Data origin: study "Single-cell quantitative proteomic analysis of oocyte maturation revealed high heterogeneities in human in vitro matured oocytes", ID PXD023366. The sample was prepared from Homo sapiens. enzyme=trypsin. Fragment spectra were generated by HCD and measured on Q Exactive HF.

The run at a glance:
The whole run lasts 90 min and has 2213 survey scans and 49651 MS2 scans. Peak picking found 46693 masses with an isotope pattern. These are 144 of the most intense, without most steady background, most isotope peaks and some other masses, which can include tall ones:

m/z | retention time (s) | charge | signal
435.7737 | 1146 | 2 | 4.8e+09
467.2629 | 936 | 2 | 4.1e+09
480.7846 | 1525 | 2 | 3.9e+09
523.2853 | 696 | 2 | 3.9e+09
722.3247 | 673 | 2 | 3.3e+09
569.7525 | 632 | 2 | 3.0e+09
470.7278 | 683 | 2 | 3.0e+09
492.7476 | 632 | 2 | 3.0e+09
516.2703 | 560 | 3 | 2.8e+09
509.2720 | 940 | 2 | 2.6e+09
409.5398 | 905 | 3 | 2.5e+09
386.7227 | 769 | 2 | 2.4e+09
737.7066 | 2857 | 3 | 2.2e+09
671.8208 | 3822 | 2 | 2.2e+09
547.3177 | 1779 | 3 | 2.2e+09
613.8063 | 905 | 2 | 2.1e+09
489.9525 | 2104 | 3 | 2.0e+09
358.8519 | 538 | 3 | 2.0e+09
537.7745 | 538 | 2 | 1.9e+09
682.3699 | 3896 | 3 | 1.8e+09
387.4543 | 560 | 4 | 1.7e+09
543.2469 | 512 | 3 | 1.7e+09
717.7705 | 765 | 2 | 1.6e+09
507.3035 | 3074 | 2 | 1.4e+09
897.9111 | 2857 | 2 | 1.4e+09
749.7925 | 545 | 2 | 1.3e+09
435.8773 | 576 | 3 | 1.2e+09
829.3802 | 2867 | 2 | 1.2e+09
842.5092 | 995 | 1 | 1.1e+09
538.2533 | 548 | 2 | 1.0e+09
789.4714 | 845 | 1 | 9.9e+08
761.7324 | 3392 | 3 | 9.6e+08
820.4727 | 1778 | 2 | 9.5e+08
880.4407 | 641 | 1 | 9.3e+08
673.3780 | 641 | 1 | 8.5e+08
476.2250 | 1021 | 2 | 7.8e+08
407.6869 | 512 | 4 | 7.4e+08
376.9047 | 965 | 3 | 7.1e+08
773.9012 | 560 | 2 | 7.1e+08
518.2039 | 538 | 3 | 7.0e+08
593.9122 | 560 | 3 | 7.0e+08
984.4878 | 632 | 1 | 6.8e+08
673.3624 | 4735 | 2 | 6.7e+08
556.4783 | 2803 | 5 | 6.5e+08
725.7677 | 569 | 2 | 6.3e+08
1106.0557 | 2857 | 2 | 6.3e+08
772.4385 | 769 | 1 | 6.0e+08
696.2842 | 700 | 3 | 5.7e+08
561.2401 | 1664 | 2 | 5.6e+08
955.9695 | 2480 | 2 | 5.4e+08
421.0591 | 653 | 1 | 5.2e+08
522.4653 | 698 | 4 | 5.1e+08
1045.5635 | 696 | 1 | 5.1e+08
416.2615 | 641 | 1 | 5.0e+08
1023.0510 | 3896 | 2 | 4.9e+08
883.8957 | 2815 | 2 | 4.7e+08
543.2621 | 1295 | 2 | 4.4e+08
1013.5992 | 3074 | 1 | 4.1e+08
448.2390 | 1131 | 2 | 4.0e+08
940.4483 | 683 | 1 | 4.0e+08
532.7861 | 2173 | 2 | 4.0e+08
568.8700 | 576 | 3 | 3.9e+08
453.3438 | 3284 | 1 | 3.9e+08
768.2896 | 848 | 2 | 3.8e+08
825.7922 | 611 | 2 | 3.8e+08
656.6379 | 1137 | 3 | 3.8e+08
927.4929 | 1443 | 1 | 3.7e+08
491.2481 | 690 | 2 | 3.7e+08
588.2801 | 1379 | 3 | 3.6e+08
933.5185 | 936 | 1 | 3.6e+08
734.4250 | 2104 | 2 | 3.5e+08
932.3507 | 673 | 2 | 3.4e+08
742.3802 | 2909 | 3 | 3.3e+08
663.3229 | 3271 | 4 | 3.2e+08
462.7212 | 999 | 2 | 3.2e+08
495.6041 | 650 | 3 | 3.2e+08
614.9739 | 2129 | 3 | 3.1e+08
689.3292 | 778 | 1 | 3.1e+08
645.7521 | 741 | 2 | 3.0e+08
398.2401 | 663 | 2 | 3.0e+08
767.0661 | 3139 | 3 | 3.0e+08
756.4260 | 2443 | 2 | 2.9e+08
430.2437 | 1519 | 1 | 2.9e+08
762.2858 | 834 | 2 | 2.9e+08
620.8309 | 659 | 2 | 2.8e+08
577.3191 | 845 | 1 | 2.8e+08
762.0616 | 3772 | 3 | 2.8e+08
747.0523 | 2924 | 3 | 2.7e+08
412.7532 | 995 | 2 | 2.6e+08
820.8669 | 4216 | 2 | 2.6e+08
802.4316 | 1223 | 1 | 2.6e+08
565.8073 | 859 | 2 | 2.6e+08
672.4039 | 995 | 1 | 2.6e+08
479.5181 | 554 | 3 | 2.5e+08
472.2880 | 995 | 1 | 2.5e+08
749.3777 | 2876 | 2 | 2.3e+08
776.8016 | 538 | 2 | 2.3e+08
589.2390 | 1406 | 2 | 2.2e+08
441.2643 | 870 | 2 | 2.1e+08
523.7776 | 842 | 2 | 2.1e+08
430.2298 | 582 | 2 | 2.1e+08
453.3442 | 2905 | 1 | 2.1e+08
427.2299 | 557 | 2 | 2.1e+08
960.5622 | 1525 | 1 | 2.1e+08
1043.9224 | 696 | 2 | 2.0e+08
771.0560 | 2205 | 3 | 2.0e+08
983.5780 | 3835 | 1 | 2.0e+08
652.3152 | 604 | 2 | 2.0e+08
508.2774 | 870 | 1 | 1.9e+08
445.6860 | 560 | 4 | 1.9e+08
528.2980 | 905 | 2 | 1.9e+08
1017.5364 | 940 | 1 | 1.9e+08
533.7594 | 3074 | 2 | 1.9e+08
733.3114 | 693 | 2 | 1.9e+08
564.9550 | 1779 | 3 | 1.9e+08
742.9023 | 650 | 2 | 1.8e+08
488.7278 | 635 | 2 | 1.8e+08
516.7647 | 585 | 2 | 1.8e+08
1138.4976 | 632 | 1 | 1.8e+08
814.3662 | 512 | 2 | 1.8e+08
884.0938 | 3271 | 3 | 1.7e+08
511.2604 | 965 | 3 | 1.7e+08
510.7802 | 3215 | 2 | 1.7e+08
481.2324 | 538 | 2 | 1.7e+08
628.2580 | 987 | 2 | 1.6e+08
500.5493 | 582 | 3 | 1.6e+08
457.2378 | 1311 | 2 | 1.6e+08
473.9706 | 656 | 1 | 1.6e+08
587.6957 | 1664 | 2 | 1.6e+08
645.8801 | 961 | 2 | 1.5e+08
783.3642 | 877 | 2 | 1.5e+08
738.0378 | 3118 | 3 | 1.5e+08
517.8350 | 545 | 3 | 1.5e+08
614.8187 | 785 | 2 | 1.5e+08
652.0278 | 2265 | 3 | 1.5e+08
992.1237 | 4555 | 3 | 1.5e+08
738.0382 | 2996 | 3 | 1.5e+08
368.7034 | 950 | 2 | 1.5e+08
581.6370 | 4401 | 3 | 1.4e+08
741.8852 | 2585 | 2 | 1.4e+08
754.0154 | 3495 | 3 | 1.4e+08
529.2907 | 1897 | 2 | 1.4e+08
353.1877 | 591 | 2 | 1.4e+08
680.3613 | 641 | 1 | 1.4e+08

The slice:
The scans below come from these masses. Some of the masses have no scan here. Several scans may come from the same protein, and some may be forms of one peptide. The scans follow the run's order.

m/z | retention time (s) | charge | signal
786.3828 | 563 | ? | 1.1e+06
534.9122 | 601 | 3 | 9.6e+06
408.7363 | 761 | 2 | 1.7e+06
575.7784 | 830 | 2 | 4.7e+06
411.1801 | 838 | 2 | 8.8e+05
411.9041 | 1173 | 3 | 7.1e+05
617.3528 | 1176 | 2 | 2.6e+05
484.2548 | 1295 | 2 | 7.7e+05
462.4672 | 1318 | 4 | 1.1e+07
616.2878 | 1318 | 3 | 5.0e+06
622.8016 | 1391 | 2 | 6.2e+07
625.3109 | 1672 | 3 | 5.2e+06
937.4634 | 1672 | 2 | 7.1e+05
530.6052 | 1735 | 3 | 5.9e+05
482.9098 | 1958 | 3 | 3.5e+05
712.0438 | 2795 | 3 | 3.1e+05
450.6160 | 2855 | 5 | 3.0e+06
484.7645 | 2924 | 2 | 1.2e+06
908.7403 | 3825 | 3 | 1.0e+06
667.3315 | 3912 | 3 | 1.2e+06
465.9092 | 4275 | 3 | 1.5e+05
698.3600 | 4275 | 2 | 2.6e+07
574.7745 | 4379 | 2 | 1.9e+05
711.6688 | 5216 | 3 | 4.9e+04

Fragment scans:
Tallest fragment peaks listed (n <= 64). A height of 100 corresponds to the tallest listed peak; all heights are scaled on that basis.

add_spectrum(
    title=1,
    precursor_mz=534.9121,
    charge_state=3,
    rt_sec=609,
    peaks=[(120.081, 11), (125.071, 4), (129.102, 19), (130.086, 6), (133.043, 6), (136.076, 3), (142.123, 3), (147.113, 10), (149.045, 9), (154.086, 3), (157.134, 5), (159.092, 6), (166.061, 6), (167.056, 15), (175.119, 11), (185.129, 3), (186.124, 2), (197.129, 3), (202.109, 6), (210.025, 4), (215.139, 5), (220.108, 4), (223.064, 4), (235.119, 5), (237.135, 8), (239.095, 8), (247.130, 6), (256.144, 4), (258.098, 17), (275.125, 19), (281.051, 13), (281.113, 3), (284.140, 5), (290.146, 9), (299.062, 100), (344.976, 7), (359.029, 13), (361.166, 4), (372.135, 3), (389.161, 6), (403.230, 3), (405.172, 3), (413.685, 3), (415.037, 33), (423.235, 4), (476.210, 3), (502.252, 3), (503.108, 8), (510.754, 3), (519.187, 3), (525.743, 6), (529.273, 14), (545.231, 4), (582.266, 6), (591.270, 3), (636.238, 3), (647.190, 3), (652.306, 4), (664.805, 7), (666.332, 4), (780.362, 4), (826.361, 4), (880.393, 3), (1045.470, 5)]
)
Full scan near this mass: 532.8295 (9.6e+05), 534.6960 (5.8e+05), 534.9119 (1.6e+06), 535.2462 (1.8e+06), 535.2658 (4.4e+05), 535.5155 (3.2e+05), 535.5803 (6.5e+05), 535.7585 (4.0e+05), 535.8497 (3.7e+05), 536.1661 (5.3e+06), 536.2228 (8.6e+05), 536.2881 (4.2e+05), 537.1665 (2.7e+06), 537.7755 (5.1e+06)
Leading candidate: HHPWAERPSSHDF, low
Source protein: NACHT, LRR and PYD domains-containing protein 2 (NLRP2, Q9NX02), if the peptide is right
Identified fragments: 120.081 (Imm-F), 159.092 (Imm-W), 247.130 (a2), 275.125 (b2), 281.113 (y2), 664.805 (y11 2+), 1045.470 (y9)

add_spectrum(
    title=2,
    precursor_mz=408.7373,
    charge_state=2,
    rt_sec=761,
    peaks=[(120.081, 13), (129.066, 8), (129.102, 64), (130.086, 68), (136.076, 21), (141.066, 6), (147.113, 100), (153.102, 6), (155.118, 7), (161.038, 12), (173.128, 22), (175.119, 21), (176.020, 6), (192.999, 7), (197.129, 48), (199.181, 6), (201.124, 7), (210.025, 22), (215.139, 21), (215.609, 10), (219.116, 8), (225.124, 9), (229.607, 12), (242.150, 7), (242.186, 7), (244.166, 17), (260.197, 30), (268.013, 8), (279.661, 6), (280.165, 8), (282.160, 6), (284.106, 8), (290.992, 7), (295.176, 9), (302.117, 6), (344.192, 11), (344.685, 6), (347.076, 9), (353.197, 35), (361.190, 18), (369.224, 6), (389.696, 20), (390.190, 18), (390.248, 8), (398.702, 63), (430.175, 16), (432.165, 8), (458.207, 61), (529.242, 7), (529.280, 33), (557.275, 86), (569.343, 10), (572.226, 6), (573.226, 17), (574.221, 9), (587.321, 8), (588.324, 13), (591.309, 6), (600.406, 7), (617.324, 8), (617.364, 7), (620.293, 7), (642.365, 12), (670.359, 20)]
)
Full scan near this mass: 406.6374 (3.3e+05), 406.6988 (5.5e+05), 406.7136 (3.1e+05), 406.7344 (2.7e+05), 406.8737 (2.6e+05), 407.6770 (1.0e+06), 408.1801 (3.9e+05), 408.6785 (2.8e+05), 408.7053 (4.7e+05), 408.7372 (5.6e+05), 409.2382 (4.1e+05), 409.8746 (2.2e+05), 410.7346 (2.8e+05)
Leading candidate: M(ox)S(-h2o)LQVIK, fairly high
Source protein: NACHT, LRR and PYD domains-containing protein 2 (NLRP2, Q9NX02)
Identified fragments: 129.102 (y1-H2O), 130.086 (y1-NH3), 147.113 (y1), 242.186 (y2-H2O), 244.166 (y4 2+), 260.197 (y2), 458.207 (b4), 529.280 (a5), 557.275 (b5), 600.406 (y5), 642.365 (a6), 670.359 (b6)

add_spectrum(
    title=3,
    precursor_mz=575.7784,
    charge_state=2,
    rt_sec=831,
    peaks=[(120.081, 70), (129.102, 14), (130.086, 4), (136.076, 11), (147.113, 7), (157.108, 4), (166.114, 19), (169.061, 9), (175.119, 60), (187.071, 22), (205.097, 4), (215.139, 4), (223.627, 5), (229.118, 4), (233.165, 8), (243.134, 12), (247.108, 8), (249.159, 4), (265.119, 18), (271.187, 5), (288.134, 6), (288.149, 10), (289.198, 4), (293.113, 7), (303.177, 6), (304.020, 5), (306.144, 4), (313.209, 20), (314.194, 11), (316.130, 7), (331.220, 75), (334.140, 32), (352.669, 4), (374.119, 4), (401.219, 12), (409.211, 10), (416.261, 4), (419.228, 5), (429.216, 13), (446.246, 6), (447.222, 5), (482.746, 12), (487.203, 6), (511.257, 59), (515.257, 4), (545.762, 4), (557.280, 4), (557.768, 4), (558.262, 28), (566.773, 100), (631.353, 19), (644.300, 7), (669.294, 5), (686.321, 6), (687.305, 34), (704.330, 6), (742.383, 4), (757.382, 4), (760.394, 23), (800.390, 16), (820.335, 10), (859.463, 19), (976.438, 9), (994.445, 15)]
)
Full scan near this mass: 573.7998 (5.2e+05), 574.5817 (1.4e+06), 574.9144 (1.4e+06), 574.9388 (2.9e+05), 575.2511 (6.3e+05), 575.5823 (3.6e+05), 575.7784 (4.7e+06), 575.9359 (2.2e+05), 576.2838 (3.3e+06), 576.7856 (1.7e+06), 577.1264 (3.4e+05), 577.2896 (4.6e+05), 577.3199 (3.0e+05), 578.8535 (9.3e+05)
Leading candidate: EGFLEEDRR, high
Source protein: NACHT, LRR and PYD domains-containing protein 2 (NLRP2, Q9NX02) (or a close relative)
Identified fragments: 120.081 (Imm-F), 157.108 (y1-H2O), 169.061 (b2-H2O), 175.119 (y1), 187.071 (b2), 205.097 (internal GF), 215.139 (internal LE-CO), 243.134 (internal LE), 288.149 (y4 2+), 306.144 (a3), 313.209 (y2-H2O), 314.194 (y2-NH3), 316.130 (b3-H2O), 331.220 (y2), 334.140 (b3), 352.669 (y5 2+), 374.119 (internal EED), 409.211 (y6 2+), 419.228 (a4), 429.216 (b4-H2O), 446.246 (y3), 447.222 (b4), 482.746 (y7 2+), 487.203 (internal LEED), 511.257 (y8 2+), 557.280 (y4-H2O), 566.773 (precursor-H2O 2+), 686.321 (y5-H2O), 687.305 (b6-H2O), 704.330 (y5), 800.390 (y6-NH3), 820.335 (b7), 976.438 (b8)

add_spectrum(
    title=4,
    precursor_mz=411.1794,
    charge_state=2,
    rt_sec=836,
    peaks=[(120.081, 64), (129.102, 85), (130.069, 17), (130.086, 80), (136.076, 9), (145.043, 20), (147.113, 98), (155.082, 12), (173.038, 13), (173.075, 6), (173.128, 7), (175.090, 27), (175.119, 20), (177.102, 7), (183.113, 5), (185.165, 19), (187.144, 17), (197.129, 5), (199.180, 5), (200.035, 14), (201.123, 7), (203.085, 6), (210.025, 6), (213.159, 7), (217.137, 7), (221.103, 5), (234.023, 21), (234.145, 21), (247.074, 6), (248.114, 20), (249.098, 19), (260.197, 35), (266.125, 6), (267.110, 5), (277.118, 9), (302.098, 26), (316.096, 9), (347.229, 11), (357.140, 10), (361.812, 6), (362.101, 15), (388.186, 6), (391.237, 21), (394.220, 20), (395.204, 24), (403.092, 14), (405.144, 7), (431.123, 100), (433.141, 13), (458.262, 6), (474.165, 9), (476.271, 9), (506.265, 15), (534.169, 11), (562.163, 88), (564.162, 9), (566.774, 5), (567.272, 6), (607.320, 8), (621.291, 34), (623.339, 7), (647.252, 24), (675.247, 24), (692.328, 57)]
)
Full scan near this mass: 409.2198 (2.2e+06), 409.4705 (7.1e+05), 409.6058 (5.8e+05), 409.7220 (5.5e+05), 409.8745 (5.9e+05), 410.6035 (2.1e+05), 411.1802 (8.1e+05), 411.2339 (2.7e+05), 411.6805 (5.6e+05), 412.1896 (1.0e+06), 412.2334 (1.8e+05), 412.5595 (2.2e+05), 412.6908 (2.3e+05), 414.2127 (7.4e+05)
Leading candidate: M(ox)AD(-h2o)DMLK, low
Source protein: 2-amino-3-ketobutyrate coenzyme A ligase, mitochondrial (GCAT, O75600), if the peptide is right
Identified fragments: 129.102 (y1-H2O), 130.086 (y1-NH3), 147.113 (y1), 155.082 (b2-CH4SO), 260.197 (y2), 316.096 (b3), 391.237 (y3), 431.123 (b4), 506.265 (y4), 534.169 (a5), 562.163 (b5), 647.252 (a6), 675.247 (b6)

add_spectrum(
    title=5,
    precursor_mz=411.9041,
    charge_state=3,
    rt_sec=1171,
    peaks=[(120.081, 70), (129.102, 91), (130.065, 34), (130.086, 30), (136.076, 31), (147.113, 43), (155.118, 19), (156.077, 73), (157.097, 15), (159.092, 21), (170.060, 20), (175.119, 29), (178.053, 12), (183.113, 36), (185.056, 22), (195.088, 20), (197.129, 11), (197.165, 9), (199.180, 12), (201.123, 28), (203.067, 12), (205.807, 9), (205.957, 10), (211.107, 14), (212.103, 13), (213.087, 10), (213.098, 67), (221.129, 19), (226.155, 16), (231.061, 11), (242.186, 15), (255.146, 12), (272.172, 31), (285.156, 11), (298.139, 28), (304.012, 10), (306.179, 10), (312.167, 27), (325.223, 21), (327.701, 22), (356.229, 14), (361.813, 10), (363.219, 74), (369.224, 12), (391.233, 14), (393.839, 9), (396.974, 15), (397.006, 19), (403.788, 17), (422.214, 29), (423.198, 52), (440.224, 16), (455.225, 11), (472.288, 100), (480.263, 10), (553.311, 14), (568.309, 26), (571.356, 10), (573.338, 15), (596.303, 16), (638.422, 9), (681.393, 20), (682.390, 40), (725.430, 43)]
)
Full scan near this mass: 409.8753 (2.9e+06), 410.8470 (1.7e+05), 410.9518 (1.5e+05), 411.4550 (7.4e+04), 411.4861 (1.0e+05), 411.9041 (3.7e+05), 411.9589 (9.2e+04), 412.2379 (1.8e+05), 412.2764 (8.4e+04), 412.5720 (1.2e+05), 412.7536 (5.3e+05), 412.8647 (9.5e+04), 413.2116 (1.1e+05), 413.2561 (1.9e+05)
Leading candidate: LKNPDLIQVGH, high
Source protein: NACHT, LRR and PYD domains-containing protein 7 (NLRP7, Q8WX94)
Identified fragments: 156.077 (y1), 195.088 (y2-H2O), 212.103 (y4-NH3 2+), 213.098 (y2), 242.186 (b2), 285.156 (internal QVG), 312.167 (y3), 356.229 (b3), 422.214 (y4-H2O), 423.198 (y4-NH3), 440.224 (y4), 455.225 (internal KNPD), 553.311 (y5), 568.309 (b5), 681.393 (b6)

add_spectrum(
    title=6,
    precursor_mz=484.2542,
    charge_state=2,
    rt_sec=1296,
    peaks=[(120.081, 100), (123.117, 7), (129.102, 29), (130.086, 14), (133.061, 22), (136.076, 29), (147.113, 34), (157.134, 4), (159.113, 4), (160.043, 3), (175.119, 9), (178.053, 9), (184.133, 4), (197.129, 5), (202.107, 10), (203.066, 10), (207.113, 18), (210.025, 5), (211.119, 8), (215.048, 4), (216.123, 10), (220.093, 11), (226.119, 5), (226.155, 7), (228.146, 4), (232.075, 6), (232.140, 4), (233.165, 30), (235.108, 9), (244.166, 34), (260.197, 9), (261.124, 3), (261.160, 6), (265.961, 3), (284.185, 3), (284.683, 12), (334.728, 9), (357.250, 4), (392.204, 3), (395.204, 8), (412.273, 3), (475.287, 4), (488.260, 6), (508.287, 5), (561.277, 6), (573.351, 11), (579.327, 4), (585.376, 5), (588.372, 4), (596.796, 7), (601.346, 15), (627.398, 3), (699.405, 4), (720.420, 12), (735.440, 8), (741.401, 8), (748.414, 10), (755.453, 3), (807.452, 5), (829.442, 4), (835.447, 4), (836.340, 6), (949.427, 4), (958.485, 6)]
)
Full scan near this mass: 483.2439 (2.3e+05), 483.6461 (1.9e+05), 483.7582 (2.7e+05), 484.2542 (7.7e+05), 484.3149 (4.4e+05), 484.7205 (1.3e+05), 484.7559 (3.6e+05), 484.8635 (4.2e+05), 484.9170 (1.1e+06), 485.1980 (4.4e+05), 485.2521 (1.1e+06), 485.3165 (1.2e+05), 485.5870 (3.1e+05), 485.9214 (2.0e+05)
Leading candidate: ARPYLFSN, fairly high
Source protein: 2-amino-3-ketobutyrate coenzyme A ligase, mitochondrial (GCAT, O75600)
Identified fragments: 120.081 (Imm-F), 133.061 (y1), 136.076 (Imm-Y), 203.066 (y2-NH3), 211.119 (b2-NH3), 220.093 (y2), 228.146 (b2), 488.260 (b4), 573.351 (a5), 601.346 (b5), 720.420 (a6), 748.414 (b6), 807.452 (a7), 835.447 (b7)

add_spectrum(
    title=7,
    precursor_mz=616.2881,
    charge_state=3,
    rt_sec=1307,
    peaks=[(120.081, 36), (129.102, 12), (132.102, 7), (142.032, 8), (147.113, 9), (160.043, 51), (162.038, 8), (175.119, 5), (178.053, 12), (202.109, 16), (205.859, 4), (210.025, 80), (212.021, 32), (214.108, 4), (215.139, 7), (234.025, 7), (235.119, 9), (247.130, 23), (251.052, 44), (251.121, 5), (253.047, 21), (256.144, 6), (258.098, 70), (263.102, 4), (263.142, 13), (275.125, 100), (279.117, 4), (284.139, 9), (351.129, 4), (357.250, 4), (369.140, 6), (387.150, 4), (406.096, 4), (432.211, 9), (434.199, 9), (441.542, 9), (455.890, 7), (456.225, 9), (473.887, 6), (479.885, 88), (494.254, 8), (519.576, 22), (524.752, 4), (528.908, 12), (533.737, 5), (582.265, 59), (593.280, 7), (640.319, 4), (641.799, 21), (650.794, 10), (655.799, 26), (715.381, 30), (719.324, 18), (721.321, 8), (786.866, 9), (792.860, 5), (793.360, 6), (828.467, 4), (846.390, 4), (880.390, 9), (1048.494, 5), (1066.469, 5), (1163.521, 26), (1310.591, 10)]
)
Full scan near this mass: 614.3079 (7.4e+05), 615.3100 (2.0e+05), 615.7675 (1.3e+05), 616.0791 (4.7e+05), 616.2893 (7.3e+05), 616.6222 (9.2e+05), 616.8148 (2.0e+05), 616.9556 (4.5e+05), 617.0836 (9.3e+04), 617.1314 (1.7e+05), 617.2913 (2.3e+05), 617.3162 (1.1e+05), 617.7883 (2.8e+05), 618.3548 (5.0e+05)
Leading candidate: HHPWAERPSSHDFMI, fairly high
Source protein: NACHT, LRR and PYD domains-containing protein 2 (NLRP2, Q9NX02)
Identified fragments: 120.081 (Imm-F), 132.102 (y1), 247.130 (a2), 263.142 (y2), 275.125 (b2), 593.280 (b10 2+), 640.319 (internal PWAER), 719.324 (b12 2+), 786.866 (y13 2+), 792.860 (b13 2+), 793.360 (b13 2+ M+1), 846.390 (y14-H2O 2+)

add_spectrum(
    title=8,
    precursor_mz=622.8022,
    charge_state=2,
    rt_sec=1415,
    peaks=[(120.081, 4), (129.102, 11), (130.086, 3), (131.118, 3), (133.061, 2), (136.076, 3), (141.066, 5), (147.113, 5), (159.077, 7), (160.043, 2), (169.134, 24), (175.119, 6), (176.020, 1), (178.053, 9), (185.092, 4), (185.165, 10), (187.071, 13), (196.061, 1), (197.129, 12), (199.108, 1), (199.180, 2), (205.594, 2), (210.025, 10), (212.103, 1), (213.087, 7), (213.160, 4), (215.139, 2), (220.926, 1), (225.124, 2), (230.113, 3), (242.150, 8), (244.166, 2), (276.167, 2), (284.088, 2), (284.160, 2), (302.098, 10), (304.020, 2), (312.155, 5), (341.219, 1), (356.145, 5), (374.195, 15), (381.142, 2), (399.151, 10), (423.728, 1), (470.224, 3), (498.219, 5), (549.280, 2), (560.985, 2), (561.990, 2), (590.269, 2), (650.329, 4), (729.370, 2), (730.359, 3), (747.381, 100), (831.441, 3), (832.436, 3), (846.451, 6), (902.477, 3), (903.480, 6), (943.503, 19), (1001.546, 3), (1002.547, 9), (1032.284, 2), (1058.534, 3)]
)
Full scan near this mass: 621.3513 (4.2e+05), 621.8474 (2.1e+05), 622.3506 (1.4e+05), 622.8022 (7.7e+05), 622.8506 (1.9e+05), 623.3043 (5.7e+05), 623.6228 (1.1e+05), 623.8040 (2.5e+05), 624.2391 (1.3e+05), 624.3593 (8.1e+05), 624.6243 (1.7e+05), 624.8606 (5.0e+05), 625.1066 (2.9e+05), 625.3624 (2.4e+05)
Leading candidate: GEDPVPTC(cam)LTR, high
Source protein: NACHT, LRR and PYD domains-containing protein 2 (NLRP2, Q9NX02) (or a close relative)
Identified fragments: 159.077 (a2), 169.134 (internal PV-CO), 175.119 (y1), 185.092 (internal DP-CO), 187.071 (b2), 197.129 (internal PV), 199.108 (internal PT), 213.087 (internal DP), 215.139 (internal LT), 276.167 (y2), 284.088 (b3-H2O), 302.098 (b3), 312.155 (internal DPV), 374.195 (y6 2+), 381.142 (b4-H2O), 399.151 (b4), 423.728 (y7 2+), 470.224 (a5), 498.219 (b5), 549.280 (y4), 650.329 (y5), 729.370 (y6-H2O), 730.359 (y6-NH3), 747.381 (y6), 846.451 (y7), 943.503 (y8), 1058.534 (y9)

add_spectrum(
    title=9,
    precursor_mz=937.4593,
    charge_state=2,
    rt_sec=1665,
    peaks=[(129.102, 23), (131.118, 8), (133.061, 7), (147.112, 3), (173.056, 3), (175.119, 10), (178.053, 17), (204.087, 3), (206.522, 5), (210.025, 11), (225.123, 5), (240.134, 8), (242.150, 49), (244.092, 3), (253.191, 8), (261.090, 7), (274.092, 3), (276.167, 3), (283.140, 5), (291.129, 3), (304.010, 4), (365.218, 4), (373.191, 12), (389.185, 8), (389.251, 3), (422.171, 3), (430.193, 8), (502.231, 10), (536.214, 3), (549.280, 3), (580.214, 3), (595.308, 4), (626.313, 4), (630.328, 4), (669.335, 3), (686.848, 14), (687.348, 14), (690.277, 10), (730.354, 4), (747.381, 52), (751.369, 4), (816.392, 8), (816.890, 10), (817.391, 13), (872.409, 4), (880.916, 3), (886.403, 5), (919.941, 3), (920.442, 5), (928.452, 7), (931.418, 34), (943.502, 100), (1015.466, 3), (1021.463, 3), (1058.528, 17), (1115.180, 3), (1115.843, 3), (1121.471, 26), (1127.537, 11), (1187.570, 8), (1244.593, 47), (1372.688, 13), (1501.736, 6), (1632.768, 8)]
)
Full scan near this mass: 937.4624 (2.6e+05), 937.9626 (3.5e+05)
Relative to scan 8, this peptide measures about 629.31 Da heavier. The peaks in common include that scan's y1, y2, y4, y6, y8 and y9. Shifted by that mass: that scan's b2 to 816.392 (b7 here), b3 to 931.418 (b8 here), b5 to 1127.537 (b10 here).
Leading candidate: LQMEKGEDPVPTC(cam)LTR, high
Source protein: NACHT, LRR and PYD domains-containing protein 2 (NLRP2, Q9NX02) (or a close relative)
Identified fragments: 175.119 (y1), 225.123 (b2-NH3), 242.150 (b2), 261.090 (internal ME), 276.167 (y2), 373.191 (b3), 389.185 (internal MEK), 389.251 (y3), 430.193 (internal KGED), 502.231 (b4), 549.280 (y4), 630.328 (b5), 669.335 (b6-H2O), 686.848 (y12 2+), 687.348 (b6), 730.354 (y6-NH3), 747.381 (y6), 751.369 (y13 2+), 816.392 (b7), 816.890 (y14 2+), 817.391 (y14 2+ M+1), 872.409 (y15-NH3 2+), 880.916 (y15 2+), 928.452 (precursor-H2O 2+), 931.418 (b8), 943.502 (y8), 1058.528 (y9), 1127.537 (b10), 1187.570 (y10), 1244.593 (y11), 1372.688 (y12), 1501.736 (y13), 1632.768 (y14)

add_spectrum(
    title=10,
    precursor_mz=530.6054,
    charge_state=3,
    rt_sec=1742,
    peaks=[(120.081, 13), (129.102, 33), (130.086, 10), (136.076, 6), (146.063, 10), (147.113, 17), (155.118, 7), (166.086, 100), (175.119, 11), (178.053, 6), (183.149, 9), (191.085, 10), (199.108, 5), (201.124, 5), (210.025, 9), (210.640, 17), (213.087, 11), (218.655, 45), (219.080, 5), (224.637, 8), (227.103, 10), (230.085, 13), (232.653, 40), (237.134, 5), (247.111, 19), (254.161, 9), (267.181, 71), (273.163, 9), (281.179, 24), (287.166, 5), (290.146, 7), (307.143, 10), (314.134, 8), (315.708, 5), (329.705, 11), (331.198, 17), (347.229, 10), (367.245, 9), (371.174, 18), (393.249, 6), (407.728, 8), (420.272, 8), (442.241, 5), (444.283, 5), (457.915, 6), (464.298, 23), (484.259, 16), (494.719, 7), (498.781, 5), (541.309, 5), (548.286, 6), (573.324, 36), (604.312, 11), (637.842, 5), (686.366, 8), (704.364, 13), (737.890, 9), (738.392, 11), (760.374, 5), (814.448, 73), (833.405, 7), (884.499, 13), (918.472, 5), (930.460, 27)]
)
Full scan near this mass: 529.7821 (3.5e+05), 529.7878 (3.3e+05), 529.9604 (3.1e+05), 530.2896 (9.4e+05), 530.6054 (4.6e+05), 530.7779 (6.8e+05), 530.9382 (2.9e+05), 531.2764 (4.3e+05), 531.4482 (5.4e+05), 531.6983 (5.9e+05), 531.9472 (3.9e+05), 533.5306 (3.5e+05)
Leading candidate: MSPDIKQELLQC(cam)K, fairly high
Source protein: NACHT, LRR and PYD domains-containing protein 7 (NLRP7, Q8WX94)
Identified fragments: 129.102 (y1-H2O), 130.086 (y1-NH3), 147.113 (y1), 191.085 (a2), 219.080 (b2), 307.143 (y2), 457.915 (y11 3+), 548.286 (y4), 637.842 (y10 2+), 686.366 (y11 2+), 918.472 (y7)
Probable co-eluting peptide: LPRPPPPEMPESLK/3 at m/z 529.96, with 347.229 (y3), 367.245 (b3), 464.298 (b4), 573.324 (y5), 704.364 (y6), 833.405 (y7), 884.499 (b8), 930.460 (y8)

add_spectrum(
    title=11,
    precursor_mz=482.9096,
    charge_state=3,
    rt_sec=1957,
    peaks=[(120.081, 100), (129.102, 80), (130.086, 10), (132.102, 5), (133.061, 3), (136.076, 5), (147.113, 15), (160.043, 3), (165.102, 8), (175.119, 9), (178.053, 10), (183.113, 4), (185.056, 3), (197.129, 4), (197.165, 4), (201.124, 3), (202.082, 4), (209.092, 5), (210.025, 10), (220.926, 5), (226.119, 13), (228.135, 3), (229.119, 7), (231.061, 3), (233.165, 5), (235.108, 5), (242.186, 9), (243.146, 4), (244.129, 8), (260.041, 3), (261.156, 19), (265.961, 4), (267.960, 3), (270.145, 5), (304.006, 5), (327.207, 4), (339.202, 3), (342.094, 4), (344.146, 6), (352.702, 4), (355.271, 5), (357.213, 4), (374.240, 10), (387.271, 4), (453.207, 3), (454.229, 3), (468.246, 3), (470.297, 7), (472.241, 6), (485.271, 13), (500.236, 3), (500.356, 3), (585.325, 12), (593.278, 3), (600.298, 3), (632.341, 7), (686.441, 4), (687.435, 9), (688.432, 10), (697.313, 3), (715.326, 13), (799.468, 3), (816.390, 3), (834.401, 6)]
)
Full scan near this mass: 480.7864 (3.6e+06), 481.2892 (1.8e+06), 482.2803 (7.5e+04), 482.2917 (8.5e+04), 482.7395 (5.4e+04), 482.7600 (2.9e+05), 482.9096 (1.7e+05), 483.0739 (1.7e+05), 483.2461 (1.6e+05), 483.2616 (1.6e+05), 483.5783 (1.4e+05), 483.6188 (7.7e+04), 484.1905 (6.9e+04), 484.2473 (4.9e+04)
Leading candidate: LKIDDFN(-nh3)DELNK, medium
Source protein: NACHT, LRR and PYD domains-containing protein 2 (NLRP2, Q9NX02), if the peptide is right
Identified fragments: 120.081 (Imm-F), 129.102 (y1-H2O), 130.086 (y1-NH3), 147.113 (y1), 201.124 (internal ID-CO), 228.135 (internal LN), 229.119 (internal ID), 231.061 (internal DD), 242.186 (b2), 243.146 (y2-H2O), 244.129 (y2-NH3), 261.156 (y2), 342.094 (internal N(-nh3)DE), 344.146 (internal IDD), 355.271 (b3), 357.213 (y3-NH3), 374.240 (y3), 470.297 (b4), 472.241 (internal KIDD), 485.271 (y4-H2O), 585.325 (b5), 600.298 (y5-H2O), 697.313 (y6-H2O), 715.326 (y6)

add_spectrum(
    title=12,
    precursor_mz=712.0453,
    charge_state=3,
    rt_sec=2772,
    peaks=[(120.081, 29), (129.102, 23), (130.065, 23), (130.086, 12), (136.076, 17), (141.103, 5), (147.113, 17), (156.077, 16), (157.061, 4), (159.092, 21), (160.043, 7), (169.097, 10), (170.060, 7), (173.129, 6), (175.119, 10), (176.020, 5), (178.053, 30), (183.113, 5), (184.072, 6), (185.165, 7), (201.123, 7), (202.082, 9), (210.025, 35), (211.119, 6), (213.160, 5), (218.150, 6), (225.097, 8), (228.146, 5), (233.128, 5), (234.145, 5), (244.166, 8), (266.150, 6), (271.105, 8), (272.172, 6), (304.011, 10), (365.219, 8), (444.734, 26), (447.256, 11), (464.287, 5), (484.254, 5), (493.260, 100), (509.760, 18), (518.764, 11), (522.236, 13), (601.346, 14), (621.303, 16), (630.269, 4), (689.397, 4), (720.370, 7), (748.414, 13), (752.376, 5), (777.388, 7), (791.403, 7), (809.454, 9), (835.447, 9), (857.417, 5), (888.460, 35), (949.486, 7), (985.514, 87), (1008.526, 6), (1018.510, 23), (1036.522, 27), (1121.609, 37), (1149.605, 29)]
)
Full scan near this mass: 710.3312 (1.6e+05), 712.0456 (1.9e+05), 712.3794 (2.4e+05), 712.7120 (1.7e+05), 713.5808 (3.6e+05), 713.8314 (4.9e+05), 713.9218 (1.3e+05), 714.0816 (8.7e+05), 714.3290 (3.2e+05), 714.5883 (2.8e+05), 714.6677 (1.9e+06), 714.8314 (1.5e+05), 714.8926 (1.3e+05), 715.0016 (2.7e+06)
Against scan 6, the neutral mass is about 1166.62 Da heavier. Recurring here: that scan's b2, b5, b6 and b7.
Leading candidate: ARPYLFSNSLPPAVVGC(cam)ASK, high
Source protein: 2-amino-3-ketobutyrate coenzyme A ligase, mitochondrial (GCAT, O75600)
Identified fragments: 120.081 (Imm-F), 129.102 (y1-H2O), 130.086 (y1-NH3), 136.076 (Imm-Y), 141.103 (internal PA-CO), 147.113 (y1), 169.097 (internal PA), 173.129 (internal SL-CO), 183.113 (internal SL-H2O), 184.072 (internal SN-H2O), 201.123 (internal SL), 202.082 (internal SN), 211.119 (b2-NH3), 228.146 (b2), 234.145 (y2), 266.150 (internal PPA), 365.219 (internal PPAV), 444.734 (y9 2+), 464.287 (internal PPAVV), 484.254 (y10-H2O 2+), 493.260 (y10 2+), 509.760 (b9-H2O 2+), 518.764 (b9 2+), 522.236 (y5), 601.346 (b5), 621.303 (y6), 720.370 (y7), 748.414 (b6), 791.403 (y8), 835.447 (b7), 888.460 (y9), 949.486 (b8), 985.514 (y10), 1008.526 (a9), 1018.510 (b9-H2O), 1036.522 (b9), 1121.609 (a10), 1149.605 (b10)

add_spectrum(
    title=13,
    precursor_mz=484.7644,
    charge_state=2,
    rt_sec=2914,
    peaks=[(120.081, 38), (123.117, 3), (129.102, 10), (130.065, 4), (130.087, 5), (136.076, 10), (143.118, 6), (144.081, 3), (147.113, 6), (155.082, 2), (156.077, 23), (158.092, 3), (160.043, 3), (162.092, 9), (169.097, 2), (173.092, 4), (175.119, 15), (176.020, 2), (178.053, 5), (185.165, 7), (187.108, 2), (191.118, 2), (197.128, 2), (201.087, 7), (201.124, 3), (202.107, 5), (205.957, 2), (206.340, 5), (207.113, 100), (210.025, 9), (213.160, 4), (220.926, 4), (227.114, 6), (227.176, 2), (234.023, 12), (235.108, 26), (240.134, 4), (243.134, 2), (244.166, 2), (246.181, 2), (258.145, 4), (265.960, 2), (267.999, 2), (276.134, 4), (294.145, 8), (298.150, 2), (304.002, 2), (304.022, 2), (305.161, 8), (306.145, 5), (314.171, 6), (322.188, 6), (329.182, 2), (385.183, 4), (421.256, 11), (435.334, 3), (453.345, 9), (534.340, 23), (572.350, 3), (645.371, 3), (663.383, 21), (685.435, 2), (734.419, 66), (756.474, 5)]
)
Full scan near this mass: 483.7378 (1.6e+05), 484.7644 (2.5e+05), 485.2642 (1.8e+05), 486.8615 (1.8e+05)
Leading candidate: SFAELVFR, high
Source protein: NACHT, LRR and PYD domains-containing protein 2 (NLRP2, Q9NX02)
Identified fragments: 120.081 (Imm-F), 158.092 (y1-NH3), 173.092 (internal AE-CO), 175.119 (y1), 185.165 (internal LV-CO), 201.087 (internal AE), 207.113 (a2), 213.160 (internal LV), 235.108 (b2), 243.134 (internal EL), 305.161 (y2-NH3), 306.145 (b3), 314.171 (internal AEL), 322.188 (y2), 421.256 (y3), 534.340 (y4), 645.371 (y5-H2O), 663.383 (y5), 734.419 (y6)

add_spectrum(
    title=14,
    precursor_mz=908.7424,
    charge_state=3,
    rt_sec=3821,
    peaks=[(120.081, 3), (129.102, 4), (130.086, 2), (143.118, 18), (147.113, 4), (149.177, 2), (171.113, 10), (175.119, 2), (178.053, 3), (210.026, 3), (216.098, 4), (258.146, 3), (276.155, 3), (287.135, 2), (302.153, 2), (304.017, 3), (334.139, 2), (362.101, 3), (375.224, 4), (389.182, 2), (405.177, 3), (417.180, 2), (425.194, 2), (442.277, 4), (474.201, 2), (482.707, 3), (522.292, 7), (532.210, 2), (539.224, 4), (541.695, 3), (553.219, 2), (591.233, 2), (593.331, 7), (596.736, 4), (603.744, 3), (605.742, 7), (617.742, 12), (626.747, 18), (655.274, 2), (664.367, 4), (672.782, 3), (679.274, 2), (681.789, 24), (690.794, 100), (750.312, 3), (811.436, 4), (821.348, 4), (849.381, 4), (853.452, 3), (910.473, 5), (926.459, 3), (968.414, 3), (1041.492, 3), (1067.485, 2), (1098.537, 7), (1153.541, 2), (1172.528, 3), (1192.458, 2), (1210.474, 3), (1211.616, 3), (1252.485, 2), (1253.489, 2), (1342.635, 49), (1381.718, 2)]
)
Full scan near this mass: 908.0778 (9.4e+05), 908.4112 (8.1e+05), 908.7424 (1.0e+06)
Leading candidate: not identified

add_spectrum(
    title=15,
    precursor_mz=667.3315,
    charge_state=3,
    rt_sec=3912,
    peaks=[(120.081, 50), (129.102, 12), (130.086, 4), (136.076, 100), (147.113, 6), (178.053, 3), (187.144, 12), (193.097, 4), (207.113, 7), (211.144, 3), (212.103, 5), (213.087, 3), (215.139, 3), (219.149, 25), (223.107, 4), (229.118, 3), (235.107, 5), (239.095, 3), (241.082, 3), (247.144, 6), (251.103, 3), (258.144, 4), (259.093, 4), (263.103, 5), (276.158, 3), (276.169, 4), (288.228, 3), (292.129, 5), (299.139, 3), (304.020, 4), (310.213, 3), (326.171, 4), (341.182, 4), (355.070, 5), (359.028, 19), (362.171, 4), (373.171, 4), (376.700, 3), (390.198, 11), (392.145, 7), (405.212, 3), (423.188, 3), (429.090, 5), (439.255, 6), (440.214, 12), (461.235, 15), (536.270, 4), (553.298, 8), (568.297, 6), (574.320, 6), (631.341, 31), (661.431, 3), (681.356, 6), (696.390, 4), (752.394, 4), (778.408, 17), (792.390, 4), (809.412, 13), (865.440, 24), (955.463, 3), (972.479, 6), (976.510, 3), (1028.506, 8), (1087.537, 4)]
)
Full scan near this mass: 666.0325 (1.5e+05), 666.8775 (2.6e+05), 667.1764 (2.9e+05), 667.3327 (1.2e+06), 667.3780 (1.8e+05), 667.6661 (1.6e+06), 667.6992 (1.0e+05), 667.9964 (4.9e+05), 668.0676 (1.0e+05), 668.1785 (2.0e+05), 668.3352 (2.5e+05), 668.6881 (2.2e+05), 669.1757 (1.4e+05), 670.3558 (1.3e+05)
Leading candidate: NPDLIQAGYYSFGLANEK, high
Source protein: NACHT, LRR and PYD domains-containing protein 2 (NLRP2, Q9NX02)
Identified fragments: 120.081 (Imm-F), 129.102 (y1-H2O), 130.086 (y1-NH3), 136.076 (Imm-Y), 147.113 (y1), 207.113 (internal SF-CO), 212.103 (b2), 213.087 (internal PD), 223.107 (internal YS-CO), 229.118 (internal DL), 235.107 (internal SF), 251.103 (internal YS), 258.144 (y2-H2O), 276.158 (y2), 292.129 (internal AGY), 326.171 (internal PDL), 373.171 (y3-NH3), 390.198 (y3), 405.212 (internal SFGL), 423.188 (b4-NH3), 439.255 (internal PDLI), 440.214 (b4), 461.235 (y4), 536.270 (b5-NH3), 553.298 (b5), 574.320 (y5), 631.341 (y6), 681.356 (b6), 752.394 (b7), 778.408 (y7), 792.390 (b8-NH3), 809.412 (b8), 865.440 (y8), 972.479 (b9), 1028.506 (y9)

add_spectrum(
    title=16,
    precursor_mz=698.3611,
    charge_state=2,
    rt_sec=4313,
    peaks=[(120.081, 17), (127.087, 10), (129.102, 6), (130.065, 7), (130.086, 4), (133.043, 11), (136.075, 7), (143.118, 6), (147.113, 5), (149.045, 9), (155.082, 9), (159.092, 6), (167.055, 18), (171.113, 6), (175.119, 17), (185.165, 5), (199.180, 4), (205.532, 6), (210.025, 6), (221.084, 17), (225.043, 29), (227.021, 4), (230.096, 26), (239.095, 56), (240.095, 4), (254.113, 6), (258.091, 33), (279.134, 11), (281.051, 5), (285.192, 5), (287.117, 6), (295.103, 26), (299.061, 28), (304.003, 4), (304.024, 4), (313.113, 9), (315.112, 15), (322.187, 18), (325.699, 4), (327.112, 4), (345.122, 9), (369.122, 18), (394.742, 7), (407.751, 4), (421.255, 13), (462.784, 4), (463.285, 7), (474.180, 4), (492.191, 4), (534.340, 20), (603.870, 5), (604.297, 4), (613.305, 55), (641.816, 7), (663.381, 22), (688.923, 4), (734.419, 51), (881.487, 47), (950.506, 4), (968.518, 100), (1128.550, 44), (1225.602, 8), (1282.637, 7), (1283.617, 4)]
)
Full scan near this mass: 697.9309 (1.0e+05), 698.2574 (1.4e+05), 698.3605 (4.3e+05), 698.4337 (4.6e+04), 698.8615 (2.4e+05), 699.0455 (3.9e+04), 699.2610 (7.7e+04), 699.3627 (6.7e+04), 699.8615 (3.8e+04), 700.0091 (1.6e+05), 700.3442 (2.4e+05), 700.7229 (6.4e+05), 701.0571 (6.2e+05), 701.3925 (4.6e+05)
Against scan 13, the neutral mass is about 427.19 Da heavier. The peaks in common include that scan's y1, y2, y3, y4, y5 and y6.
Leading candidate: LGPC(cam)SFAELVFR, high
Source protein: NACHT, LRR and PYD domains-containing protein 2 (NLRP2, Q9NX02)
Identified fragments: 120.081 (Imm-F), 127.087 (internal GP-CO), 133.043 (Imm-C(cam)), 143.118 (a2), 155.082 (internal GP), 171.113 (b2), 175.119 (y1), 230.096 (internal PC(cam)-CO), 258.091 (internal PC(cam)), 315.112 (internal GPC(cam)), 322.187 (y2), 327.112 (internal PC(cam)S-H2O), 345.122 (internal PC(cam)S), 421.255 (y3), 492.191 (internal PC(cam)SF), 534.340 (y4), 604.297 (y10-H2O 2+), 613.305 (y10 2+), 641.816 (y11 2+), 663.381 (y5), 734.419 (y6), 881.487 (y7), 950.506 (y8-H2O), 968.518 (y8), 1128.550 (y9), 1225.602 (y10)

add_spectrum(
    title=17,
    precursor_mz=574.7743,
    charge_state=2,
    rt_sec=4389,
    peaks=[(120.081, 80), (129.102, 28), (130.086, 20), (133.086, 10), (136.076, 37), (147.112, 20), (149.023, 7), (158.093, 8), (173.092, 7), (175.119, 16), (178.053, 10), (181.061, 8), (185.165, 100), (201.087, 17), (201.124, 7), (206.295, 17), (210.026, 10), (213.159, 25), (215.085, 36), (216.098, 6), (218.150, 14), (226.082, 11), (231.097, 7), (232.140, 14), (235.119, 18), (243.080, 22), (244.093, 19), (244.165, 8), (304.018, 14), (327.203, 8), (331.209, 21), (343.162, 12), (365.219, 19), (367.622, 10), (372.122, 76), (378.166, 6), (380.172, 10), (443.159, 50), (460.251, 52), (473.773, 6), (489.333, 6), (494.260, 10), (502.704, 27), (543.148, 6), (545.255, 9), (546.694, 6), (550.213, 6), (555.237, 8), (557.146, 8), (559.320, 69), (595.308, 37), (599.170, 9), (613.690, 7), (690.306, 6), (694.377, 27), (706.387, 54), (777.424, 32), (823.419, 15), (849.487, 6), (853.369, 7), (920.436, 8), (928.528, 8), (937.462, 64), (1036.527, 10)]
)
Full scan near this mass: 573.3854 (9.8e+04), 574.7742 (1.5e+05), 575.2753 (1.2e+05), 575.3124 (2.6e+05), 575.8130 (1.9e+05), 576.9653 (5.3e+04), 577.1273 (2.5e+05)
Leading candidate: C(pyrocam)VEAFVEVGR, medium
Source protein: 2-amino-3-ketobutyrate coenzyme A ligase, mitochondrial (GCAT, O75600), if the peptide is right
Identified fragments: 120.081 (Imm-F), 158.093 (y1-NH3), 173.092 (internal EA-CO), 175.119 (y1), 201.087 (internal EA), 215.085 (a2), 232.140 (y2), 243.080 (b2), 331.209 (y3), 372.122 (b3), 443.159 (b4), 460.251 (y4), 559.320 (y5), 706.387 (y6), 777.424 (y7)

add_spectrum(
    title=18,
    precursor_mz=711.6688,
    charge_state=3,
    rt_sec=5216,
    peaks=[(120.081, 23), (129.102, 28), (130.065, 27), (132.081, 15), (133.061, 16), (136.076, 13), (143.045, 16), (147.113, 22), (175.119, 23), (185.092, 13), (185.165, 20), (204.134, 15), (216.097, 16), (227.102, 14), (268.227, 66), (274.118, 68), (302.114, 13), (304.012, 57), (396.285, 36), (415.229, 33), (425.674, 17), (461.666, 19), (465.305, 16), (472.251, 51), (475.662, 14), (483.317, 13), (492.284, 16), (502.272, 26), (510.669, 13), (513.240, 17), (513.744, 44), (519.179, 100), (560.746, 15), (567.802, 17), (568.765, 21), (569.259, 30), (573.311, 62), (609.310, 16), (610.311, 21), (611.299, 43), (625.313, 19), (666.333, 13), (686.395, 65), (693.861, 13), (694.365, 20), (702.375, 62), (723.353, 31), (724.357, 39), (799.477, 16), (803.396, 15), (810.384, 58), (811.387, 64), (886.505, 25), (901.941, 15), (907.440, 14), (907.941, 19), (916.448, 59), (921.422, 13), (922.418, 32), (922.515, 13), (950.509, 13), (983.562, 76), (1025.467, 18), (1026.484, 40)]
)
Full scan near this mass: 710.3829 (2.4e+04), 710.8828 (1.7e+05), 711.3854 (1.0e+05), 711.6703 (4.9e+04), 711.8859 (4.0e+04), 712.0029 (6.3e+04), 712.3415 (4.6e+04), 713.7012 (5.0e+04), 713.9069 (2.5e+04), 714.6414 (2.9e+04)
Leading candidate: DWPELQDDIPSILAQAQR with a calcium ion in place of two protons (+37.947 Da); the site is not settled, fairly high
Source protein: NACHT, LRR and PYD domains-containing protein 7 (NLRP7, Q8WX94)
Identified fragments: 175.119 (y1), 274.118 (a2), 302.114 (b2), 492.284 (y9 2+), 502.272 (y4), 573.311 (y5), 611.299 (y16 3+), 625.313 (y11 2+), 686.395 (y6), 799.477 (y7), 803.396 (y14 2+), 886.505 (y8), 907.440 (y16-H2O 2+), 907.941 (y16-NH3 2+), 916.448 (y16 2+), 983.562 (y9)

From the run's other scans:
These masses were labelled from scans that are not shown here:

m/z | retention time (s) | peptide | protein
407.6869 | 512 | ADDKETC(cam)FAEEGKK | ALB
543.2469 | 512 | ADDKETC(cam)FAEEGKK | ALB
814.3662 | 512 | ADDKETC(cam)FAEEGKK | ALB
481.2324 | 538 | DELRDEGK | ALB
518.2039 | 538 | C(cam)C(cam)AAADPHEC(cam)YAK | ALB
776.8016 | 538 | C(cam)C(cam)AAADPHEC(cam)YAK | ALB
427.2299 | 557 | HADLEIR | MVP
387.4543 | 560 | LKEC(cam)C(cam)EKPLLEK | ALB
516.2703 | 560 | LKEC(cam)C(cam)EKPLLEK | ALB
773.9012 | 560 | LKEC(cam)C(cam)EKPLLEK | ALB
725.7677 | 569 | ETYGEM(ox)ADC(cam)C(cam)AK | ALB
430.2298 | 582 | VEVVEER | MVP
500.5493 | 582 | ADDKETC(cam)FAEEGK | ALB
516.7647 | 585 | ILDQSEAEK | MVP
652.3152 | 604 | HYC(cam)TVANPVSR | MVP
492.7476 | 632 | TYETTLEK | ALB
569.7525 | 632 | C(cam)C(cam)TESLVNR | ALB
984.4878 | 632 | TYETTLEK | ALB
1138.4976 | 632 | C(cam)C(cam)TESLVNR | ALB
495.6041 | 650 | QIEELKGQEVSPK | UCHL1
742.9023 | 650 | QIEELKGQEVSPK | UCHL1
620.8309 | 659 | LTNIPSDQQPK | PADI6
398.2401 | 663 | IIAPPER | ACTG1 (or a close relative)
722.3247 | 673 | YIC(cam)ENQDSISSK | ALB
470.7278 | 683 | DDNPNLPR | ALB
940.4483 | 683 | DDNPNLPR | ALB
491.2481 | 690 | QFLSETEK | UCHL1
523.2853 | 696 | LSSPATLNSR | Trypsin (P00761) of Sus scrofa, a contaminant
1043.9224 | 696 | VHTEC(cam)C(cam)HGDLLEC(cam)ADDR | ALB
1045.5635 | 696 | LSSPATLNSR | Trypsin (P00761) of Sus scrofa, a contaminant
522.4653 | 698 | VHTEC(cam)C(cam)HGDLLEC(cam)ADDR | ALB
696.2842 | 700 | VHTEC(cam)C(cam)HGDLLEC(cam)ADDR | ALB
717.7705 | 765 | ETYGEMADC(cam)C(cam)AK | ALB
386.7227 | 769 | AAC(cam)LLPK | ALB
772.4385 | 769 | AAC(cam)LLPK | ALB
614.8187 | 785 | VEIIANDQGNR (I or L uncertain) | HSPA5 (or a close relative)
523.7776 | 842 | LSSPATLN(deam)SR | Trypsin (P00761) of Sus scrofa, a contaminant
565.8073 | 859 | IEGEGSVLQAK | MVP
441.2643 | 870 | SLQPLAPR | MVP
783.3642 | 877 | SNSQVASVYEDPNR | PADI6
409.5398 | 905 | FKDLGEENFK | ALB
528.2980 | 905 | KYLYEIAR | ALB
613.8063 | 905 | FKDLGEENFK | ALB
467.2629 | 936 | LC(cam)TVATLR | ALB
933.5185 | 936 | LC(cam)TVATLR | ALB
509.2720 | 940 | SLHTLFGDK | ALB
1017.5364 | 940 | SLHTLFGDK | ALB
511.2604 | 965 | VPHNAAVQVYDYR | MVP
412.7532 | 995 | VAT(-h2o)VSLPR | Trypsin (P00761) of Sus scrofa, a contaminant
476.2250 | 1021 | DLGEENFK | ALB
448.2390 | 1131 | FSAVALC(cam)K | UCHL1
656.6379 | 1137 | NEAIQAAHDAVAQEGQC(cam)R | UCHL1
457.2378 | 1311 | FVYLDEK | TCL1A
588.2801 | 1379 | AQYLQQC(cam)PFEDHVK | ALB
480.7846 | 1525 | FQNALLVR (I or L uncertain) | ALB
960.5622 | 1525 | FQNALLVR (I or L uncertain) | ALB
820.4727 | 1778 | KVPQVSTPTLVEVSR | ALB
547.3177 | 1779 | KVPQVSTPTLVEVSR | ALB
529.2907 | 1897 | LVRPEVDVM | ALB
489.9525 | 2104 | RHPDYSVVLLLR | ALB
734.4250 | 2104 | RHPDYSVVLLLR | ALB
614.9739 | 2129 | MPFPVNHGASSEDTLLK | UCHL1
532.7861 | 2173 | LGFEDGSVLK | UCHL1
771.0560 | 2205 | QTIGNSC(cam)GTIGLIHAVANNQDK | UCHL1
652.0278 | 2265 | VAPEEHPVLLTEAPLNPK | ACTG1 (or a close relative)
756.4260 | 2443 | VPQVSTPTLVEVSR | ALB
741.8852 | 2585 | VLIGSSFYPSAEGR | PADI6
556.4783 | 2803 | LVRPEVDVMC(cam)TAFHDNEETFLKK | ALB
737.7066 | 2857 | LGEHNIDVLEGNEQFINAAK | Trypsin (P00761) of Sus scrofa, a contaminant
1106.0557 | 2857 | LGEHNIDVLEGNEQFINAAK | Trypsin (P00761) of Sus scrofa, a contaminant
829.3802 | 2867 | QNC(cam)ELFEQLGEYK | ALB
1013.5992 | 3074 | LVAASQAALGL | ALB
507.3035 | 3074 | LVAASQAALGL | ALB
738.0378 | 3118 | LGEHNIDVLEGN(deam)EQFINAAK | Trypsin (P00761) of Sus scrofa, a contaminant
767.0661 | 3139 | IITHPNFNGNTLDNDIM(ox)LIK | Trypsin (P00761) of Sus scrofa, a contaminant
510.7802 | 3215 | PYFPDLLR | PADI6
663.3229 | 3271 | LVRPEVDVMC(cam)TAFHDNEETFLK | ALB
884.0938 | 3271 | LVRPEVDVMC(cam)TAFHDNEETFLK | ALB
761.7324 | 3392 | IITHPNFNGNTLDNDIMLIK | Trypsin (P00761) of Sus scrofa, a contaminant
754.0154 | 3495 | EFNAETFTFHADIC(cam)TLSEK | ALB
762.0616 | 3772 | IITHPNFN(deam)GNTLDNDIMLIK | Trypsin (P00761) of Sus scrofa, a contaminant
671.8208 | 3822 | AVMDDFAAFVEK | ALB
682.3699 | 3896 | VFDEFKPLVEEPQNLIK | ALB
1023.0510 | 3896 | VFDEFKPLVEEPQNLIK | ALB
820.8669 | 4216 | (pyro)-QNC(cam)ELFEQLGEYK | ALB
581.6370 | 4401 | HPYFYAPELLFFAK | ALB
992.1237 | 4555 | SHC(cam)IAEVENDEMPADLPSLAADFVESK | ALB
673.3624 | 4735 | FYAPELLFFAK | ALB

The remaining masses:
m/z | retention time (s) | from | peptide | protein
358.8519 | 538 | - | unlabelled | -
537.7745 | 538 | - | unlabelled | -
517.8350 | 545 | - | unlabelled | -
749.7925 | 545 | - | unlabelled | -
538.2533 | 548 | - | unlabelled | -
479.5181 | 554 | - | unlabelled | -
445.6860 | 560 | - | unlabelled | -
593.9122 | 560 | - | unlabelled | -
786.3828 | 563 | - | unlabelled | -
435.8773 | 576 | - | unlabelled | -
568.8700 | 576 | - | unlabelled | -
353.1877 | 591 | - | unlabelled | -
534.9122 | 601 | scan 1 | HHPWAERPSSHDF (uncertain) | NLRP2, if the peptide is right
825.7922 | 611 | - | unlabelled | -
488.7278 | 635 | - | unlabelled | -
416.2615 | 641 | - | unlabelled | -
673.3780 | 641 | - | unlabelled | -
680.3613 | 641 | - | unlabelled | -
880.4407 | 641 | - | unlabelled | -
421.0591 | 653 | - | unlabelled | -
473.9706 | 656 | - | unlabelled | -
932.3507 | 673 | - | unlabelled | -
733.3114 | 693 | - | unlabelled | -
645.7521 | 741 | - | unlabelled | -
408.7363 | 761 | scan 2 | M(ox)S(-h2o)LQVIK | NLRP2
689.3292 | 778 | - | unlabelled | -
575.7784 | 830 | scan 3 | EGFLEEDRR | NLRP2 (or a close relative)
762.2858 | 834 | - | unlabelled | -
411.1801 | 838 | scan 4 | M(ox)AD(-h2o)DMLK (only a guess) | GCAT, if the peptide is right
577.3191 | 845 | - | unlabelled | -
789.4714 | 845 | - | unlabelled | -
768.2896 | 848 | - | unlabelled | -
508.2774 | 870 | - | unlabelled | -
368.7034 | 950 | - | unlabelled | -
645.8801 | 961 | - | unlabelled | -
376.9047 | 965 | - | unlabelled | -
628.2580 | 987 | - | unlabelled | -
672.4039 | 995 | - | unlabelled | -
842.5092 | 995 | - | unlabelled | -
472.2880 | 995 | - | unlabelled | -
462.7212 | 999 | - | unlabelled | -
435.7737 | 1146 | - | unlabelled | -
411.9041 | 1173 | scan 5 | LKNPDLIQVGH | NLRP7
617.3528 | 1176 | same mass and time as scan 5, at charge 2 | LKNPDLIQVGH | NLRP7
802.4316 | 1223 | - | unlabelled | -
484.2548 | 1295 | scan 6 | ARPYLFSN | GCAT
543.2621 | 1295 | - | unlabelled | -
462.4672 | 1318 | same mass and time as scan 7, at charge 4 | HHPWAERPSSHDFMI | NLRP2
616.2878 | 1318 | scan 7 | HHPWAERPSSHDFMI | NLRP2
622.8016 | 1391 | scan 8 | GEDPVPTC(cam)LTR | NLRP2 (or a close relative)
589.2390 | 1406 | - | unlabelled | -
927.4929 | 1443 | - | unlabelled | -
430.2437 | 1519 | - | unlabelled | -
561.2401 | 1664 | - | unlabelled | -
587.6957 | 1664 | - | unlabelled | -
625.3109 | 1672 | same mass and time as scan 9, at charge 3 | LQMEKGEDPVPTC(cam)LTR | NLRP2 (or a close relative)
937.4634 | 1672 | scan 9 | LQMEKGEDPVPTC(cam)LTR | NLRP2 (or a close relative)
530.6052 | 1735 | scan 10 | MSPDIKQELLQC(cam)K | NLRP7
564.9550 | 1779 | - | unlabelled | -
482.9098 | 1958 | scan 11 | LKIDDFN(-nh3)DELNK (uncertain) | NLRP2, if the peptide is right
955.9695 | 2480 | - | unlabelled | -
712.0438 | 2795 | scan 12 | ARPYLFSNSLPPAVVGC(cam)ASK | GCAT
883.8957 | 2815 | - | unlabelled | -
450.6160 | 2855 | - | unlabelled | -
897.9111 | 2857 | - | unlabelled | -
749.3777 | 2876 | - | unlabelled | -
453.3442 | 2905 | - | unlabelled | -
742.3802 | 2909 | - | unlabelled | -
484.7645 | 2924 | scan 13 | SFAELVFR | NLRP2
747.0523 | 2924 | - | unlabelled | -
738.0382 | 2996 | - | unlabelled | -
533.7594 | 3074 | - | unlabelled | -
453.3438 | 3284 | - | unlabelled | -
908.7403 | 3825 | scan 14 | unlabelled | -
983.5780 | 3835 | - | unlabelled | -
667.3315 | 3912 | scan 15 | NPDLIQAGYYSFGLANEK | NLRP2
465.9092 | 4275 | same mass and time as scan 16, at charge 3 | LGPC(cam)SFAELVFR | NLRP2
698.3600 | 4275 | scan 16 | LGPC(cam)SFAELVFR | NLRP2
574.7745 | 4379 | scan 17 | C(pyrocam)VEAFVEVGR (uncertain) | GCAT, if the peptide is right
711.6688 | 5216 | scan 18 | DWPELQDDIPSILAQAQR and a calcium ion in place of two protons (+37.947 Da), position not fixed by the fragments | NLRP7

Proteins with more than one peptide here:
- Scans 2, 3, 7, 8, 9, 13, 15 and 16: 8 peptides of NACHT, LRR and PYD domains-containing protein 2 (NLRP2, Q9NX02). These scans cover residues 253-264, 357-365, 410-425, 547-564, 653-659 and 1048-1062 of its 1062 residues. 3 of the peptides could also come from a close relative. Scans 1 and 11 may belong here too.
- Scans 5, 10 and 18: 3 peptides of NACHT, LRR and PYD domains-containing protein 7 (NLRP7, Q8WX94). These scans cover residues 230-247, 510-520 and 542-554 of its 980 residues.
- Scans 6 and 12: 2 peptides of 2-amino-3-ketobutyrate coenzyme A ligase, mitochondrial (GCAT, O75600). These scans cover residues 289-308 of its 419 residues. Scans 4 and 17 may belong here too.